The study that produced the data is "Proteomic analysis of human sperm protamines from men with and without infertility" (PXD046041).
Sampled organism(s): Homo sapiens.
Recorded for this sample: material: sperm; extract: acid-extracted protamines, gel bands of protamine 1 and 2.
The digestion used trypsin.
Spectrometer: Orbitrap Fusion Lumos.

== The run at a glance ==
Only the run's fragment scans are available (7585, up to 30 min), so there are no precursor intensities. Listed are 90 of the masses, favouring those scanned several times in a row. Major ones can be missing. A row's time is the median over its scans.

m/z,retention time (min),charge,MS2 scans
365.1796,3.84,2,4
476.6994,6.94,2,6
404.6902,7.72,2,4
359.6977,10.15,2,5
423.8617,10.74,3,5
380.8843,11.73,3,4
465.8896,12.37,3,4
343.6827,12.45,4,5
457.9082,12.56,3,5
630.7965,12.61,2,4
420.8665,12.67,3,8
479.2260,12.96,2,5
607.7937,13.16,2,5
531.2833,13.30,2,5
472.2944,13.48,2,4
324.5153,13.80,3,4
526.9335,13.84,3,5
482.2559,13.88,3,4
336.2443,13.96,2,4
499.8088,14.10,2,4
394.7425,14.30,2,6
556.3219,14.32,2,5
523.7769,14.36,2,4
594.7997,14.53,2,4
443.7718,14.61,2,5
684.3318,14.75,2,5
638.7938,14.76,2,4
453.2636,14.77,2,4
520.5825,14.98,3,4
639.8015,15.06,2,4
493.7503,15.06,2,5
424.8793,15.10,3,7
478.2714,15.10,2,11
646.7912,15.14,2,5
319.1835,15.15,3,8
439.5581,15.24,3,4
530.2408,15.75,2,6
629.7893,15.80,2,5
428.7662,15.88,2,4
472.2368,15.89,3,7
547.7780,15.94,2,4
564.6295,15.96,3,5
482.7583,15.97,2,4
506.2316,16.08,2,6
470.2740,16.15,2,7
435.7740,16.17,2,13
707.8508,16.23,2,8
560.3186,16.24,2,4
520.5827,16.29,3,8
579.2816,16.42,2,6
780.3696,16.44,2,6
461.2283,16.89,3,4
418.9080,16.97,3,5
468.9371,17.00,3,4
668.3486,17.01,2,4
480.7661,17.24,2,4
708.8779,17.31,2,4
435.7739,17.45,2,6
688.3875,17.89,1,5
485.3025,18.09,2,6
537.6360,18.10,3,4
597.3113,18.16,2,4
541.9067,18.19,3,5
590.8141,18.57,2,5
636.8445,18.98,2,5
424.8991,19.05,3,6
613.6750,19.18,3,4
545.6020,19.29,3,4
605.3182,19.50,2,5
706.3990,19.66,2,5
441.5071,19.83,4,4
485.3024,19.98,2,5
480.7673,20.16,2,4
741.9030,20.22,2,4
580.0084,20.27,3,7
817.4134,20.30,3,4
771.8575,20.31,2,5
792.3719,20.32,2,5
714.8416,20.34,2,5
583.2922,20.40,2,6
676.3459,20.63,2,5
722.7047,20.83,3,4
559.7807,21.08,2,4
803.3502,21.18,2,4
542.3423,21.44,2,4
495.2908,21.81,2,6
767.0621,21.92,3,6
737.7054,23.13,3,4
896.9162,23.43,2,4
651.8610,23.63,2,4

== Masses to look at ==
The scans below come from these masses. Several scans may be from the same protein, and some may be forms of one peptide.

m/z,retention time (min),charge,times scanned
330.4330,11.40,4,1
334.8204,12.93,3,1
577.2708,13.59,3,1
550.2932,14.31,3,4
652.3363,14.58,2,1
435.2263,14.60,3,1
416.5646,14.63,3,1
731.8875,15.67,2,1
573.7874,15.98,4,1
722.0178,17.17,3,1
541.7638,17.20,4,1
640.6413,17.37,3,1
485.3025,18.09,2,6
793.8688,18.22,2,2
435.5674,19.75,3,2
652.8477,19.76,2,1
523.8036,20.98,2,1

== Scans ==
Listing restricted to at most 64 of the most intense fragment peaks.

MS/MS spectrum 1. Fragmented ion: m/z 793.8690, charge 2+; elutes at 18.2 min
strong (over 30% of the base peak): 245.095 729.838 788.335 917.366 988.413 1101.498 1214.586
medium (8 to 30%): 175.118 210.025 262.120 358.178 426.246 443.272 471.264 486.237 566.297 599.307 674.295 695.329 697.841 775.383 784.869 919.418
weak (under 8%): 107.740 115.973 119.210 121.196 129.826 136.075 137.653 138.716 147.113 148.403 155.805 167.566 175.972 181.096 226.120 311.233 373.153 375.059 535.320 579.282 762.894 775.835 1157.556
Match: GAPM(+15.99)LLAENC(+58.01)SPGPR
Estimated confidence: firm, 99%
From: Ciliary microtubule associated protein 1A (CIMAP1A, Q96PU9)
Marked peaks: y9 (988.413) | y13²⁺ (729.838) | y10 (1101.498) | y11 (1214.586) | int(PM(+15.99)) (245.095) | y7 (788.335) | int(PM(+15.99)L) (358.178) | y13-CH4SO²⁺ (697.841) | y4 (426.246) | b5 (486.237) | y6 (674.295) | y1 (175.118) | int(PM(+15.99)LL) (471.264) | prec-H2O²⁺ (784.869) | b6-CH4SO (535.320) | b4 (373.153) | b3 (226.120)

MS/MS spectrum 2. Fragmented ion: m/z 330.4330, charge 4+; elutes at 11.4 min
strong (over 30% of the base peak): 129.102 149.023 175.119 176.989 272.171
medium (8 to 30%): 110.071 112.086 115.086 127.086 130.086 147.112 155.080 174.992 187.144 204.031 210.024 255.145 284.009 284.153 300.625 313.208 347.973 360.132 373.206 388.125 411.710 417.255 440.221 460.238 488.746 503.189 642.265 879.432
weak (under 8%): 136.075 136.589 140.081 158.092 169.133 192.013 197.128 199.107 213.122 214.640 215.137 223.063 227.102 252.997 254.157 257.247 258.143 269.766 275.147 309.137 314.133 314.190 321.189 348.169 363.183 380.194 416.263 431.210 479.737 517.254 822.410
Match: TLKPGPGAHSPEK
Estimated confidence: firm, 99%
From: Ciliary microtubule associated protein 1A (CIMAP1A, Q96PU9)
Marked peaks: y1-H2O (129.102) | imm(H) (110.071) | y8²⁺ (411.710) | a2 (187.144) | y3 (373.206) | y9²⁺ (440.221) | y9 (879.432) | y10²⁺ (488.746) | y4 (460.238) | y1 (147.112) | y1-NH3 (130.086) | int(PGPGAH) (517.254) | y9-H2O²⁺ (431.210) | y10-H2O²⁺ (479.737) | y8 (822.410) | b2 (215.137) | int(SPE) (314.133) | y7²⁺ (363.183) | b2-H2O (197.128) | y2-H2O (258.143) | int(PGPGA) (380.194)

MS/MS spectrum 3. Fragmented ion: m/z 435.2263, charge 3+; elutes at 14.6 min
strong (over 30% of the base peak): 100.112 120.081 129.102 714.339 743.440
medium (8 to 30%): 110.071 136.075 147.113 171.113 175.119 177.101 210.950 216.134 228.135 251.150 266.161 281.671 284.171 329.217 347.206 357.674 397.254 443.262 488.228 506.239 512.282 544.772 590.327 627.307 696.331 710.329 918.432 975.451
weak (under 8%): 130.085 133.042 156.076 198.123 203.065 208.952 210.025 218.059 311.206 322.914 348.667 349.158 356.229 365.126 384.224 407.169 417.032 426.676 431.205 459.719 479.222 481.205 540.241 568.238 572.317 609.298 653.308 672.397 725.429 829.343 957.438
Match: SKLGGFSDDLHK
Estimated confidence: firm, 99%
From: Ciliary microtubule associated protein 1A (CIMAP1A, Q96PU9)
Marked peaks: y1-H2O (129.102) | imm(F) (120.081) | y6 (714.339) | y5 (627.307) | y9 (975.451) | y2 (284.171) | imm(H) (110.071) | y4 (512.282) | y9²⁺ (488.228) | b2 (216.134) | y1 (147.113) | int(LG) (171.113) | y3 (397.254) | b6 (590.327) | int(LGG) (228.135) | y6²⁺ (357.674) | b5 (443.262) | y2-H2O (266.161) | y10²⁺ (544.772) | y8 (918.432) | int(LH) (251.150) | y6-H2O (696.331) | b3 (329.217) | b3-H2O (311.206) | y1-NH3 (130.085) | b2-H2O (198.123) | y9-H2O²⁺ (479.222) | y5-H2O (609.298) | int(SD) (203.065) | y7²⁺ (431.205) | int(DDLH) (481.205) | y9-H2O (957.438) | y8²⁺ (459.719) | y6-NH3²⁺ (349.158) | int(KLGG) (356.229) | y6-H2O²⁺ (348.667) | b6-H2O (572.317)

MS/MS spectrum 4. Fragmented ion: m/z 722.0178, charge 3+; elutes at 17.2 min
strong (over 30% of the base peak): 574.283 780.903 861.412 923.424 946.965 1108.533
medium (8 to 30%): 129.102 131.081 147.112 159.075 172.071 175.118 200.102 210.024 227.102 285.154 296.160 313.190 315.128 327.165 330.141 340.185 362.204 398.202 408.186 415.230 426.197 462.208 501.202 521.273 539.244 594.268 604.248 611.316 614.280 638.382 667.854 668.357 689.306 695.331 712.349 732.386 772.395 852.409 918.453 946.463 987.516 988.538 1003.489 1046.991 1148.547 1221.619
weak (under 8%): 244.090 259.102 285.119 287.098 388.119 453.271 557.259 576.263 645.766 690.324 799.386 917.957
Match: ASNGLC(+58.01)PEILGKPHDPDSQK
Estimated confidence: firm, 99%
From: Protein Flattop (CFAP126, Q5VTH2)
Marked peaks: y14²⁺ (780.903) | y15²⁺ (861.412) | y5 (574.283) | y8 (923.424) | y17²⁺+i (946.965) | y10 (1108.533) | y3 (362.204) | y17²⁺ (946.463) | b4 (330.141) | y11 (1221.619) | int(PE) (227.102) | y18²⁺ (1003.489) | a2 (131.081) | y11²⁺ (611.316) | b5-NH3 (426.197) | int(NGL) (285.154) | y12²⁺+i (668.357) | y1-H2O (129.102) | y16²⁺+i (918.453) | int(LC(+58.01)PE) (501.202) | int(PEI) (340.185) | y12²⁺ (667.854) | b2 (159.075) | y8²⁺ (462.208) | y6 (689.306) | int(PEILGK) (638.382) | y15-H2O²⁺ (852.409) | int(NG) (172.071) | y19²⁺ (1046.991) | b6 (604.248) | y1 (147.112) | y14-NH3²⁺ (772.395) | y13²⁺ (732.386) | y16²⁺ (917.957) | int(C(+58.01)PE) (388.119) | int(SNG) (259.102) | y5-NH3 (557.259) | int(PEIL) (453.271)

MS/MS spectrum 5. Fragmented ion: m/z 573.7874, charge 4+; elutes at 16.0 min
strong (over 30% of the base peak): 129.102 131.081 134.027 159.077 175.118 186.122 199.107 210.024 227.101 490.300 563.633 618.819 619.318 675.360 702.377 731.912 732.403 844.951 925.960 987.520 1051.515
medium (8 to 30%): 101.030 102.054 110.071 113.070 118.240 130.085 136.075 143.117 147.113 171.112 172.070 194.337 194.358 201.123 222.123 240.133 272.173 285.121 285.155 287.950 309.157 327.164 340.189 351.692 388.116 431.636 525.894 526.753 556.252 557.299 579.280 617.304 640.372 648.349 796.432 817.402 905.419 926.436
Relative to scan 4, this peptide measures about 128.09 Da heavier. Shared peaks include scan 4's b2 and y1. Moved by the same mass, divided by the ion's charge: that scan's y3 to 490.300 (y4 here), y5 to 702.377 (y6 here), y6 to 817.402 (y7 here), y8 to 1051.515 (y9 here), y11²⁺ to 675.360 (y12²⁺ here).
Match: ASNGLC(+58.01)PEILGKPHDPDSQKK
Estimated confidence: firm, 99%
From: Protein Flattop (CFAP126, Q5VTH2)
Marked peaks: y6 (702.377) | y9 (1051.515) | y1-H2O (129.102) | y15²⁺ (844.951) | y12²⁺ (675.360) | a2 (131.081) | y11²⁺+i (619.318) | y15³⁺ (563.633) | y13²⁺ (731.912) | y11²⁺ (618.819) | y4 (490.300) | b2 (159.077) | y14²⁺ (796.432) | int(NGL) (285.155) | y6²⁺ (351.692) | y16³⁺ (617.304) | int(PEI) (340.189) | y1 (147.113) | y7 (817.402) | imm(H) (110.071) | int(C(+58.01)PE) (388.116) | imm(E) (102.054) | y1-NH3 (130.085)

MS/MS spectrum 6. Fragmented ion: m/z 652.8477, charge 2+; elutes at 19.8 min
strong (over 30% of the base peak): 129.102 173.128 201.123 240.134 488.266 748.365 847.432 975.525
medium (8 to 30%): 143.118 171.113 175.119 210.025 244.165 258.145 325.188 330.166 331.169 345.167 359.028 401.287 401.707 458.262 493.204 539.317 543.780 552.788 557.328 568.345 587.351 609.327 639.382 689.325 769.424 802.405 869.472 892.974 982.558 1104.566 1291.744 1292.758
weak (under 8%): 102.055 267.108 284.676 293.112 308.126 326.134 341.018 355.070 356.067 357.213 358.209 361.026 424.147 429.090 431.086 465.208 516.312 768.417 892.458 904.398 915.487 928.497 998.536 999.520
Match: SLEKVC(+58.01)ADLIR
Estimated confidence: firm, 99%
From: Small ribosomal subunit protein uS10 (RPS20, P60866)
Marked peaks: y7 (847.432) | y6 (748.365) | a2 (173.128) | int(EK-H2O) (240.134) | y8 (975.525) | y8²⁺ (488.266) | b2 (201.123) | y9 (1104.566) | b5 (557.328) | y9²⁺ (552.788) | y9-H2O²⁺ (543.780) | y3 (401.287) | y1 (175.119) | y5 (587.351) | b3 (330.166) | b4 (458.262) | int(EK) (258.145) | b5-H2O (539.317) | y10²⁺ (609.327) | y4 (516.312) | imm(E) (102.055) | int(EKV) (357.213) | b8 (904.398)

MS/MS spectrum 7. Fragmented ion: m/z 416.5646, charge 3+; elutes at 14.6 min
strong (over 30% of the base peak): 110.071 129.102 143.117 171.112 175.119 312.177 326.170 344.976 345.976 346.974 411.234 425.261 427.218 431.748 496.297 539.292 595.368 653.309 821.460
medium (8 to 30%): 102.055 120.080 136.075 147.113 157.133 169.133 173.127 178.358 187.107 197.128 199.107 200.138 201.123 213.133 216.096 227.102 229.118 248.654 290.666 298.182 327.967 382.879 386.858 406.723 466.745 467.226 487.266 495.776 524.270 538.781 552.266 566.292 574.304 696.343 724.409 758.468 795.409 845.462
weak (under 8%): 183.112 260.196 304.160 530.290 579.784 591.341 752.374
Match: TPVEPEVAIHR
Estimated confidence: firm, 99%
From: Small ribosomal subunit protein uS10 (RPS20, P60866)
Marked peaks: y4 (496.297) | y1 (175.119) | y3 (425.261) | y2 (312.177) | y7²⁺ (411.234) | y7 (821.460) | b4 (427.218) | int(PVE) (326.170) | y5 (595.368) | a2 (171.112) | b6 (653.309) | imm(H) (110.071) | int(EP) (227.102) | int(PV-CO) (169.133) | int(VE-CO) (201.123) | b2 (199.107) | y8-H2O²⁺ (466.745) | int(PV) (197.128) | imm(E) (102.055) | int(PVEPE) (552.266) | y4²⁺ (248.654) | y10³⁺ (382.879) | y6 (724.409) | int(VE) (229.118) | y3²⁺ (213.133) | b5 (524.270) | b7 (752.374)

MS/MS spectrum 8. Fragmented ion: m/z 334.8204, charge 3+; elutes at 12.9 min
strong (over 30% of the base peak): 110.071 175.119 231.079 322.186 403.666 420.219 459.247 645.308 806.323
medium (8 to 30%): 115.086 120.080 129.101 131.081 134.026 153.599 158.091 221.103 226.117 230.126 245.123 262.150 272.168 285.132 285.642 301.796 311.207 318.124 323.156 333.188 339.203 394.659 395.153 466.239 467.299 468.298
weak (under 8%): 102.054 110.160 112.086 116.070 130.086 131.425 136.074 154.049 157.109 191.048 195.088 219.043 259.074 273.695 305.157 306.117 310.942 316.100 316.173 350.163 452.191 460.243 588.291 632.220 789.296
Match: VPC(+58.01)GEHFR
Estimated confidence: firm, 99%
From: Protein FAM209B (FAM209B, Q5JX69)
Marked peaks: y6 (806.323) | imm(H) (110.071) | y1 (175.119) | int(PC(+58.01)-CO) (231.079) | y5 (645.308) | y3 (459.247) | y2 (322.186) | y6²⁺ (403.666) | y3²⁺ (230.126) | y1-NH3 (158.091) | y6-H2O²⁺ (394.659) | imm(F) (120.080) | y5²⁺ (323.156) | y6-NH3²⁺ (395.153) | y7³⁺ (301.796) | y4-H2O²⁺ (285.642) | int(HF) (285.132) | int(PC(+58.01)) (259.074) | y2-NH3 (305.157) | y4 (588.291) | imm(R-NH3) (112.086) | int(C(+58.01)G) (219.043) | y6-NH3 (789.296) | imm(E) (102.054) | y7²⁺ (452.191) | y1-H2O (157.109) | int(C(+58.01)G-CO) (191.048)

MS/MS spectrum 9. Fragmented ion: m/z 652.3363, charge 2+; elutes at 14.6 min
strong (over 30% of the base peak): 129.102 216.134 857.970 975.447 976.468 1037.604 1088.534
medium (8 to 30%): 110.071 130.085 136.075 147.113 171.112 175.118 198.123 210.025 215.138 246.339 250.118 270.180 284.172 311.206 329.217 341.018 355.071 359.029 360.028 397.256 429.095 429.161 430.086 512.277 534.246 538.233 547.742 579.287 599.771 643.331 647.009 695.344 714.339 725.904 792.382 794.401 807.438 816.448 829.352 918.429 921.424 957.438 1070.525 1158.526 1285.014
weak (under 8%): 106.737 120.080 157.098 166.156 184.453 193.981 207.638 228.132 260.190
Same neutral mass as scan 3, in a different charge state and at about the same time. Shared peaks include that scan's b3, y1, y2, y3, y4, y6, y8 and y9.
Match: SKLGGFSDDLHK
Estimated confidence: firm, 99%
From: Ciliary microtubule associated protein 1A (CIMAP1A, Q96PU9)
Marked peaks: y1-H2O (129.102) | y9 (975.447) | y10 (1088.534) | b2 (216.134) | b3 (329.217) | b3-H2O (311.206) | b8 (792.382) | y1 (147.113) | y8 (918.429) | y6 (714.339) | y2 (284.172) | b11²⁺ (579.287) | imm(H) (110.071) | y10-H2O (1070.525) | prec-H2O²⁺ (643.331) | b2-H2O (198.123) | y3 (397.256) | y4 (512.277) | y9-H2O (957.438) | y1-NH3 (130.085) | int(LG) (171.112) | int(LGG) (228.132) | imm(F) (120.080)

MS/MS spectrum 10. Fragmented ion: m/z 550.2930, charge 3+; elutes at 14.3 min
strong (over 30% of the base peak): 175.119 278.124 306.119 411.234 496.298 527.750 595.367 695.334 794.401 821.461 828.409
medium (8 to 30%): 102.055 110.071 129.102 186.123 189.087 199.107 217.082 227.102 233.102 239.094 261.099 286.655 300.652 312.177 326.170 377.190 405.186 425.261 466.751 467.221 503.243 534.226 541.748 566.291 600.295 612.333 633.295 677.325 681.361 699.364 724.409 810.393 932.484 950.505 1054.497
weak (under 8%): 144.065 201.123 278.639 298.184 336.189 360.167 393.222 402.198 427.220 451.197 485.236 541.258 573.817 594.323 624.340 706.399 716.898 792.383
Relative to scan 7, the neutral mass is about 401.19 Da heavier. The peaks in common include scan 7's y1, y2, y3, y4, y5, y6, y7 and y7²⁺. Shifted by that mass: that scan's b2 to 600.295 (b6 here), b4 to 828.409 (b8 here), b6 to 1054.497 (b10 here).
Match: DTGKTPVEPEVAIHR
Estimated confidence: firm, 99%
From: Small ribosomal subunit protein uS10 (RPS20, P60866)
Marked peaks: y7 (821.461) | y7²⁺ (411.234) | y4 (496.298) | y5 (595.367) | b10²⁺ (527.750) | b8 (828.409) | y1 (175.119) | y6 (724.409) | int(EP) (227.102) | b7 (699.364) | a2 (189.087) | b5 (503.243) | b8-H2O (810.393) | y2 (312.177) | imm(E) (102.055) | int(TP) (199.107) | y3 (425.261) | y8-H2O²⁺ (466.751) | int(PVE) (326.170) | b10 (1054.497) | b2 (217.082) | b7-H2O (681.361) | y8 (950.505) | b6²⁺ (300.652) | b6 (600.295) | y8-H2O (932.484) | int(GK) (186.123) | imm(H) (110.071) | b4 (402.198) | y13²⁺ (716.898) | int(TPVE) (427.220) | y11²⁺ (624.340) | y5²⁺ (298.184) | b5-H2O (485.236) | y10²⁺ (573.817) | y6-H2O (706.399)

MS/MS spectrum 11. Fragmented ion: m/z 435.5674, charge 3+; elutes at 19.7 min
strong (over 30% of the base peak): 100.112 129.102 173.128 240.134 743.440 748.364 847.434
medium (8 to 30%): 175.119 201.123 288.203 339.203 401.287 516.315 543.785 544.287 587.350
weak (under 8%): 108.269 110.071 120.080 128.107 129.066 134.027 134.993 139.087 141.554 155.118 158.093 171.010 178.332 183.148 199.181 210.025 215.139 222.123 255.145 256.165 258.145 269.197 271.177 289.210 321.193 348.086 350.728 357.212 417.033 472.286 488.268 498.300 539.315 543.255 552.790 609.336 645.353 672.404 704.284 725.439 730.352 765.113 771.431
Same neutral mass as scan 6, in a different charge state and at about the same time. Shared peaks include scan 6's y3, y4, y5, y6, y7, y8²⁺, y9²⁺ and y10²⁺.
Match: SLEKVC(+58.01)ADLIR
Estimated confidence: firm, 99%
From: Small ribosomal subunit protein uS10 (RPS20, P60866)
Marked peaks: a2 (173.128) | y6 (748.364) | y7 (847.434) | int(EK-H2O) (240.134) | y3 (401.287) | y1 (175.119) | y4 (516.315) | y5 (587.350) | b2 (201.123) | y2 (288.203) | int(EKV-H2O) (339.203) | y9-H2O²⁺+i (544.287) | y9-H2O²⁺ (543.785) | int(EKV) (357.212) | y8²⁺ (488.268) | int(EK) (258.145) | y9²⁺ (552.790) | y6-H2O (730.352) | y2-NH3 (271.177) | int(C(+58.01)AD) (348.086) | y10²⁺ (609.336) | y1-NH3 (158.093) | y4-H2O (498.300) | b5-H2O (539.315)

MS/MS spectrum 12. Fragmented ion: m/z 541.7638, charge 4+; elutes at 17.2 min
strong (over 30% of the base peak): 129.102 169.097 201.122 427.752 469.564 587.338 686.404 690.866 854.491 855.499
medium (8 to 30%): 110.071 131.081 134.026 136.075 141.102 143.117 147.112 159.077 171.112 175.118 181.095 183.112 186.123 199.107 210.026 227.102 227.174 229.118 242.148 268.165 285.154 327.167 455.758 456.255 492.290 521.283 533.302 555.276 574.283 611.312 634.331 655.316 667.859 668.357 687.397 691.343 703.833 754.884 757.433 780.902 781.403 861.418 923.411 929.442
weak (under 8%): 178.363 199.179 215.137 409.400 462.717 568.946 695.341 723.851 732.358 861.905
The same neutral mass as scan 4, in a different charge state and at about the same time. Recurring here: scan 4's b2, y1, y5, y8, y11²⁺, y12²⁺, y14²⁺ and y15²⁺.
Match: ASNGLC(+58.01)PEILGKPHDPDSQK
Estimated confidence: good, 90%
From: Protein Flattop (CFAP126, Q5VTH2)
Marked peaks: y1-H2O (129.102) | y8 (923.411) | y5 (574.283) | y14²⁺+i (781.403) | y11²⁺ (611.312) | y1 (147.112) | imm(H) (110.071) | y12²⁺+i (668.357) | y14²⁺ (780.902) | a2 (131.081) | y15²⁺ (861.418) | y12²⁺ (667.859) | b2 (159.077) | y13-NH3²⁺ (723.851)

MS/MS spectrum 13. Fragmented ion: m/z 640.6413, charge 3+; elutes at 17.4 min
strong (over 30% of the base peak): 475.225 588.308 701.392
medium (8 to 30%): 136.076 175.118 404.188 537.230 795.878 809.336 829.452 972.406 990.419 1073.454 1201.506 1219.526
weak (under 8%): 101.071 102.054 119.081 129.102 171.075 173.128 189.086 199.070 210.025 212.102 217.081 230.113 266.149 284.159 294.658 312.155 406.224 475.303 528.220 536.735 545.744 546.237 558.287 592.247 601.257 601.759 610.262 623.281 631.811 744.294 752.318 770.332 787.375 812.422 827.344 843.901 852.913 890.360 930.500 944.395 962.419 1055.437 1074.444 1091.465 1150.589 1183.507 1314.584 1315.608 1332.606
Match: ESISSHEGYTQIIANDR
Estimated confidence: firm, 99%
From: Protein Flattop (CFAP126, Q5VTH2)
Marked peaks: y5 (588.308) | y4 (475.225) | y6 (701.392) | b9-H2O (972.406) | b11-H2O (1201.506) | y3 (404.188) | b11 (1219.526) | b10-H2O (1073.454) | y1 (175.118) | b8-H2O (809.336) | y7 (829.452) | imm(Y) (136.076) | b10-H2O²⁺ (537.230) | b9 (990.419) | y14²⁺ (795.878) | y7-NH3 (812.422) | b6-H2O (623.281) | imm(Q) (101.071) | y5²⁺ (294.658) | int(TQ) (230.113) | y7-H2O²⁺ (406.224) | b10 (1091.465) | b7-H2O (752.318) | b2 (217.081) | int(TQ-H2O) (212.102) | b2-H2O (199.070) | b11-NH3²⁺ (601.759) | a2 (189.086) | b3-H2O (312.155) | b12-H2O (1314.584) | y15-NH3²⁺ (843.901) | b12 (1332.606) | b8 (827.344) | y10 (1150.589) | b10²⁺ (546.237) | y8 (930.500) | a9 (962.419) | y11-NH3²⁺ (631.811) | b11-H2O²⁺ (601.257) | b7 (770.332) | y14-NH3²⁺ (787.375) | b11²⁺ (610.262) | a1 (102.054)

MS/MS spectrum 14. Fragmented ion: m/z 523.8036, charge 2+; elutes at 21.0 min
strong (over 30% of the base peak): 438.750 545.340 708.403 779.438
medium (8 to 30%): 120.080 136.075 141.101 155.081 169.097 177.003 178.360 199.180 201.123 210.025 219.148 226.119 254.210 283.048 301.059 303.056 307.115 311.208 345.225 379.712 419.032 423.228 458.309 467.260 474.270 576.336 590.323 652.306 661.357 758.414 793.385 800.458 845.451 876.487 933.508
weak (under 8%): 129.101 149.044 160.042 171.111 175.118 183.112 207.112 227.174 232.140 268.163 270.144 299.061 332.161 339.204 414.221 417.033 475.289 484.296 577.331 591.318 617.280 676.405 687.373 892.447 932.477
Match: LGPAYSILGR
Estimated confidence: firm, 99%
From: Ciliary microtubule associated protein 1A (CIMAP1A, Q96PU9)
Marked peaks: y8²⁺ (438.750) | y6 (708.403) | y5 (545.340) | y7 (779.438) | int(PA) (169.097) | y9 (933.508) | y8 (876.487) | int(PA-CO) (141.101) | y9²⁺ (467.260) | y4 (458.309) | int(GPA) (226.119) | int(IL-CO) (199.180) | y3 (345.225) | int(GP) (155.081) | imm(Y) (136.075) | int(SI) (201.123) | a4 (311.208) | b2 (171.111) | int(PAY) (332.161) | y1 (175.118) | b4 (339.204) | y2 (232.140) | int(SI-H2O) (183.112) | b3 (268.163) | int(IL) (227.174)

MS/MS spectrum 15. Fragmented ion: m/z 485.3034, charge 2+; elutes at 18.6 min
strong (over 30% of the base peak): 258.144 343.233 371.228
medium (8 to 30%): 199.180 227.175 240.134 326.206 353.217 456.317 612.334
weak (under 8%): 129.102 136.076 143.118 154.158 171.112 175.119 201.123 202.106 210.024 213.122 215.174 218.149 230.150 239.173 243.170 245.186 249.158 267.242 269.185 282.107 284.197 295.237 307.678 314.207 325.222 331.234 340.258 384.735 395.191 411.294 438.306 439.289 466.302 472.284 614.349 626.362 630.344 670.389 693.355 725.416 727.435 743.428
Match: none found

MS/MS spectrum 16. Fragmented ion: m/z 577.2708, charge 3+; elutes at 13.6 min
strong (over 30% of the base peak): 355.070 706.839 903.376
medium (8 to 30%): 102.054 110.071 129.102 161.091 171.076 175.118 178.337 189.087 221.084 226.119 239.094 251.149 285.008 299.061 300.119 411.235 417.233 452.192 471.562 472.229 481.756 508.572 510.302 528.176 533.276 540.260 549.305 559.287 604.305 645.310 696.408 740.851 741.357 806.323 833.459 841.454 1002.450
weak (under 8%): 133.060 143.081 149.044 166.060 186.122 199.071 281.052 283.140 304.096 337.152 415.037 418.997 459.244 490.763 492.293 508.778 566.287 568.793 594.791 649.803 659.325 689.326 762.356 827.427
Against scan 8, the neutral mass is about 727.35 Da heavier. Recurring here: scan 8's y1, y3, y5, y6 and y7²⁺.
Match: TSEPQGKVPC(+58.01)GEHFR
Estimated confidence: firm, 99%
From: Protein FAM209B (FAM209B, Q5JX69)
Marked peaks: y7 (903.376) | y12²⁺ (706.839) | y12³⁺ (471.562) | b2-H2O (171.076) | b2 (189.087) | imm(H) (110.071) | y8 (1002.450) | b3-H2O (300.119) | y7²⁺ (452.192) | int(PQGKV) (510.302) | imm(E) (102.054) | int(PQGK) (411.235) | y5 (645.310) | y1 (175.118) | a2 (161.091) | y6 (806.323) | y13-H2O²⁺ (762.356) | y11-NH3²⁺ (649.803) | y3 (459.244) | b8 (827.427) | int(PQG) (283.140)

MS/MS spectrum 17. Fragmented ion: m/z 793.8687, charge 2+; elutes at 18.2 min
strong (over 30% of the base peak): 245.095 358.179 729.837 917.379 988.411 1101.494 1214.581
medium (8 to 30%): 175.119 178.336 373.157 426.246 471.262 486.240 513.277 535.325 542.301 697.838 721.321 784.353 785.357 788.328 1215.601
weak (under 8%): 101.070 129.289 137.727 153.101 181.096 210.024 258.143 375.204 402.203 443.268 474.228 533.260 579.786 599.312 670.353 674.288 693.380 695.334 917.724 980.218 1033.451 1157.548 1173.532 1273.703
The same precursor as scan 1 and at about the same time. Shared peaks include scan 1's y1, y4, y6, y7, y9, y10, y11 and y13²⁺.
Match: GAPM(+15.99)LLAENC(+58.01)SPGPR
Estimated confidence: firm, 99%
From: Ciliary microtubule associated protein 1A (CIMAP1A, Q96PU9)
Marked peaks: y9 (988.411) | y13²⁺ (729.837) | y10 (1101.494) | int(PM(+15.99)) (245.095) | y11 (1214.581) | y8 (917.379) | int(PM(+15.99)L) (358.179) | y13-CH4SO²⁺ (697.838) | y7 (788.328) | int(PM(+15.99)LL) (471.262) | y4 (426.246) | b5 (486.240) | prec-NH3²⁺ (785.357) | y5 (513.277) | y1 (175.119) | int(PM(+15.99)LLA) (542.301) | b6-CH4SO (535.325) | y13-NH3²⁺ (721.321) | b4 (373.157) | b6 (599.312) | b7 (670.353) | y6 (674.288) | a2 (101.070)

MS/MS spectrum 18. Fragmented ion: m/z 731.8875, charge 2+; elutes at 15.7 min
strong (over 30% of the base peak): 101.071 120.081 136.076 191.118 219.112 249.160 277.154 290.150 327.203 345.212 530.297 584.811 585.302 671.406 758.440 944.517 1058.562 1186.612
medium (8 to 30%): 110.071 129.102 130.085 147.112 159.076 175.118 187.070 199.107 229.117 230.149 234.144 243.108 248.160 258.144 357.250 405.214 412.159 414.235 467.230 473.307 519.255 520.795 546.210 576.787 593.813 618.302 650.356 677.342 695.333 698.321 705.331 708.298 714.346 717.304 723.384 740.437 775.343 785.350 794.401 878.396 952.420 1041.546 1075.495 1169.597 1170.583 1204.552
Match: YLQNWSPTKPTK
Estimated confidence: firm, 99%
From: Protein Flattop (CFAP126, Q5VTH2)
Marked peaks: y3 (345.212) | a2 (249.160) | y7 (758.440) | y9 (1058.562) | y6 (671.406) | imm(Y) (136.076) | y3-H2O (327.203) | y10-NH3²⁺ (585.302) | y8 (944.517) | y10 (1186.612) | b2 (277.154) | y10-H2O²⁺ (584.811) | imm(Q) (101.071) | y10-NH3 (1169.597) | y1-H2O (129.102) | y10²⁺ (593.813) | b3 (405.214) | y1 (147.112) | y2 (248.160) | int(QN) (243.108) | int(SPTK) (414.235) | b4 (519.255) | y11²⁺ (650.356) | b5 (705.331) | y2-H2O (230.149) | b6-NH3 (775.343) | int(PT) (199.107) | a5 (677.342) | y4 (473.307) | y1-NH3 (130.085)

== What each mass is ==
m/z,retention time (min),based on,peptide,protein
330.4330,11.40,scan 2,TLKPGPGAHSPEK,CIMAP1A
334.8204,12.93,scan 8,VPC(+58.01)GEHFR,FAM209B
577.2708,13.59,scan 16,TSEPQGKVPC(+58.01)GEHFR,FAM209B
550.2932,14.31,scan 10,DTGKTPVEPEVAIHR,RPS20
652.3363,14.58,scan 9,SKLGGFSDDLHK,CIMAP1A
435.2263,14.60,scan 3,SKLGGFSDDLHK,CIMAP1A
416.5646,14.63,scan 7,TPVEPEVAIHR,RPS20
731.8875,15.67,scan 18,YLQNWSPTKPTK,CFAP126
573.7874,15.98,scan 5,ASNGLC(+58.01)PEILGKPHDPDSQKK,CFAP126
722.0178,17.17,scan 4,ASNGLC(+58.01)PEILGKPHDPDSQK,CFAP126
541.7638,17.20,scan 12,ASNGLC(+58.01)PEILGKPHDPDSQK,CFAP126
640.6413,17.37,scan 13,ESISSHEGYTQIIANDR,CFAP126
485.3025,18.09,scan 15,not assigned,-
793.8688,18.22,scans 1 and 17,GAPM(+15.99)LLAENC(+58.01)SPGPR,CIMAP1A
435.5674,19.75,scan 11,SLEKVC(+58.01)ADLIR,RPS20
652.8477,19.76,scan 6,SLEKVC(+58.01)ADLIR,RPS20
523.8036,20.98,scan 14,LGPAYSILGR,CIMAP1A

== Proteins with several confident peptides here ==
- Scans 1, 2, 3, 9, 14 and 17: 4 peptides of Ciliary microtubule associated protein 1A (CIMAP1A, Q96PU9). These scans cover residues 55-69, 83-92, 167-178 and 213-225 of its 254 residues.
- Scans 4, 5, 12, 13 and 18: 4 peptides of Protein Flattop (CFAP126, Q5VTH2). These scans cover residues 18-46 and 105-125 of its 177 residues.
- Scans 6, 7, 10 and 11: 3 peptides of Small ribosomal subunit protein uS10 (RPS20, P60866). These scans cover residues 5-19 and 31-41 of its 119 residues.
- Scans 8 and 16: 2 peptides of Protein FAM209B (FAM209B, Q5JX69). These scans cover residues 29-43 of its 171 residues.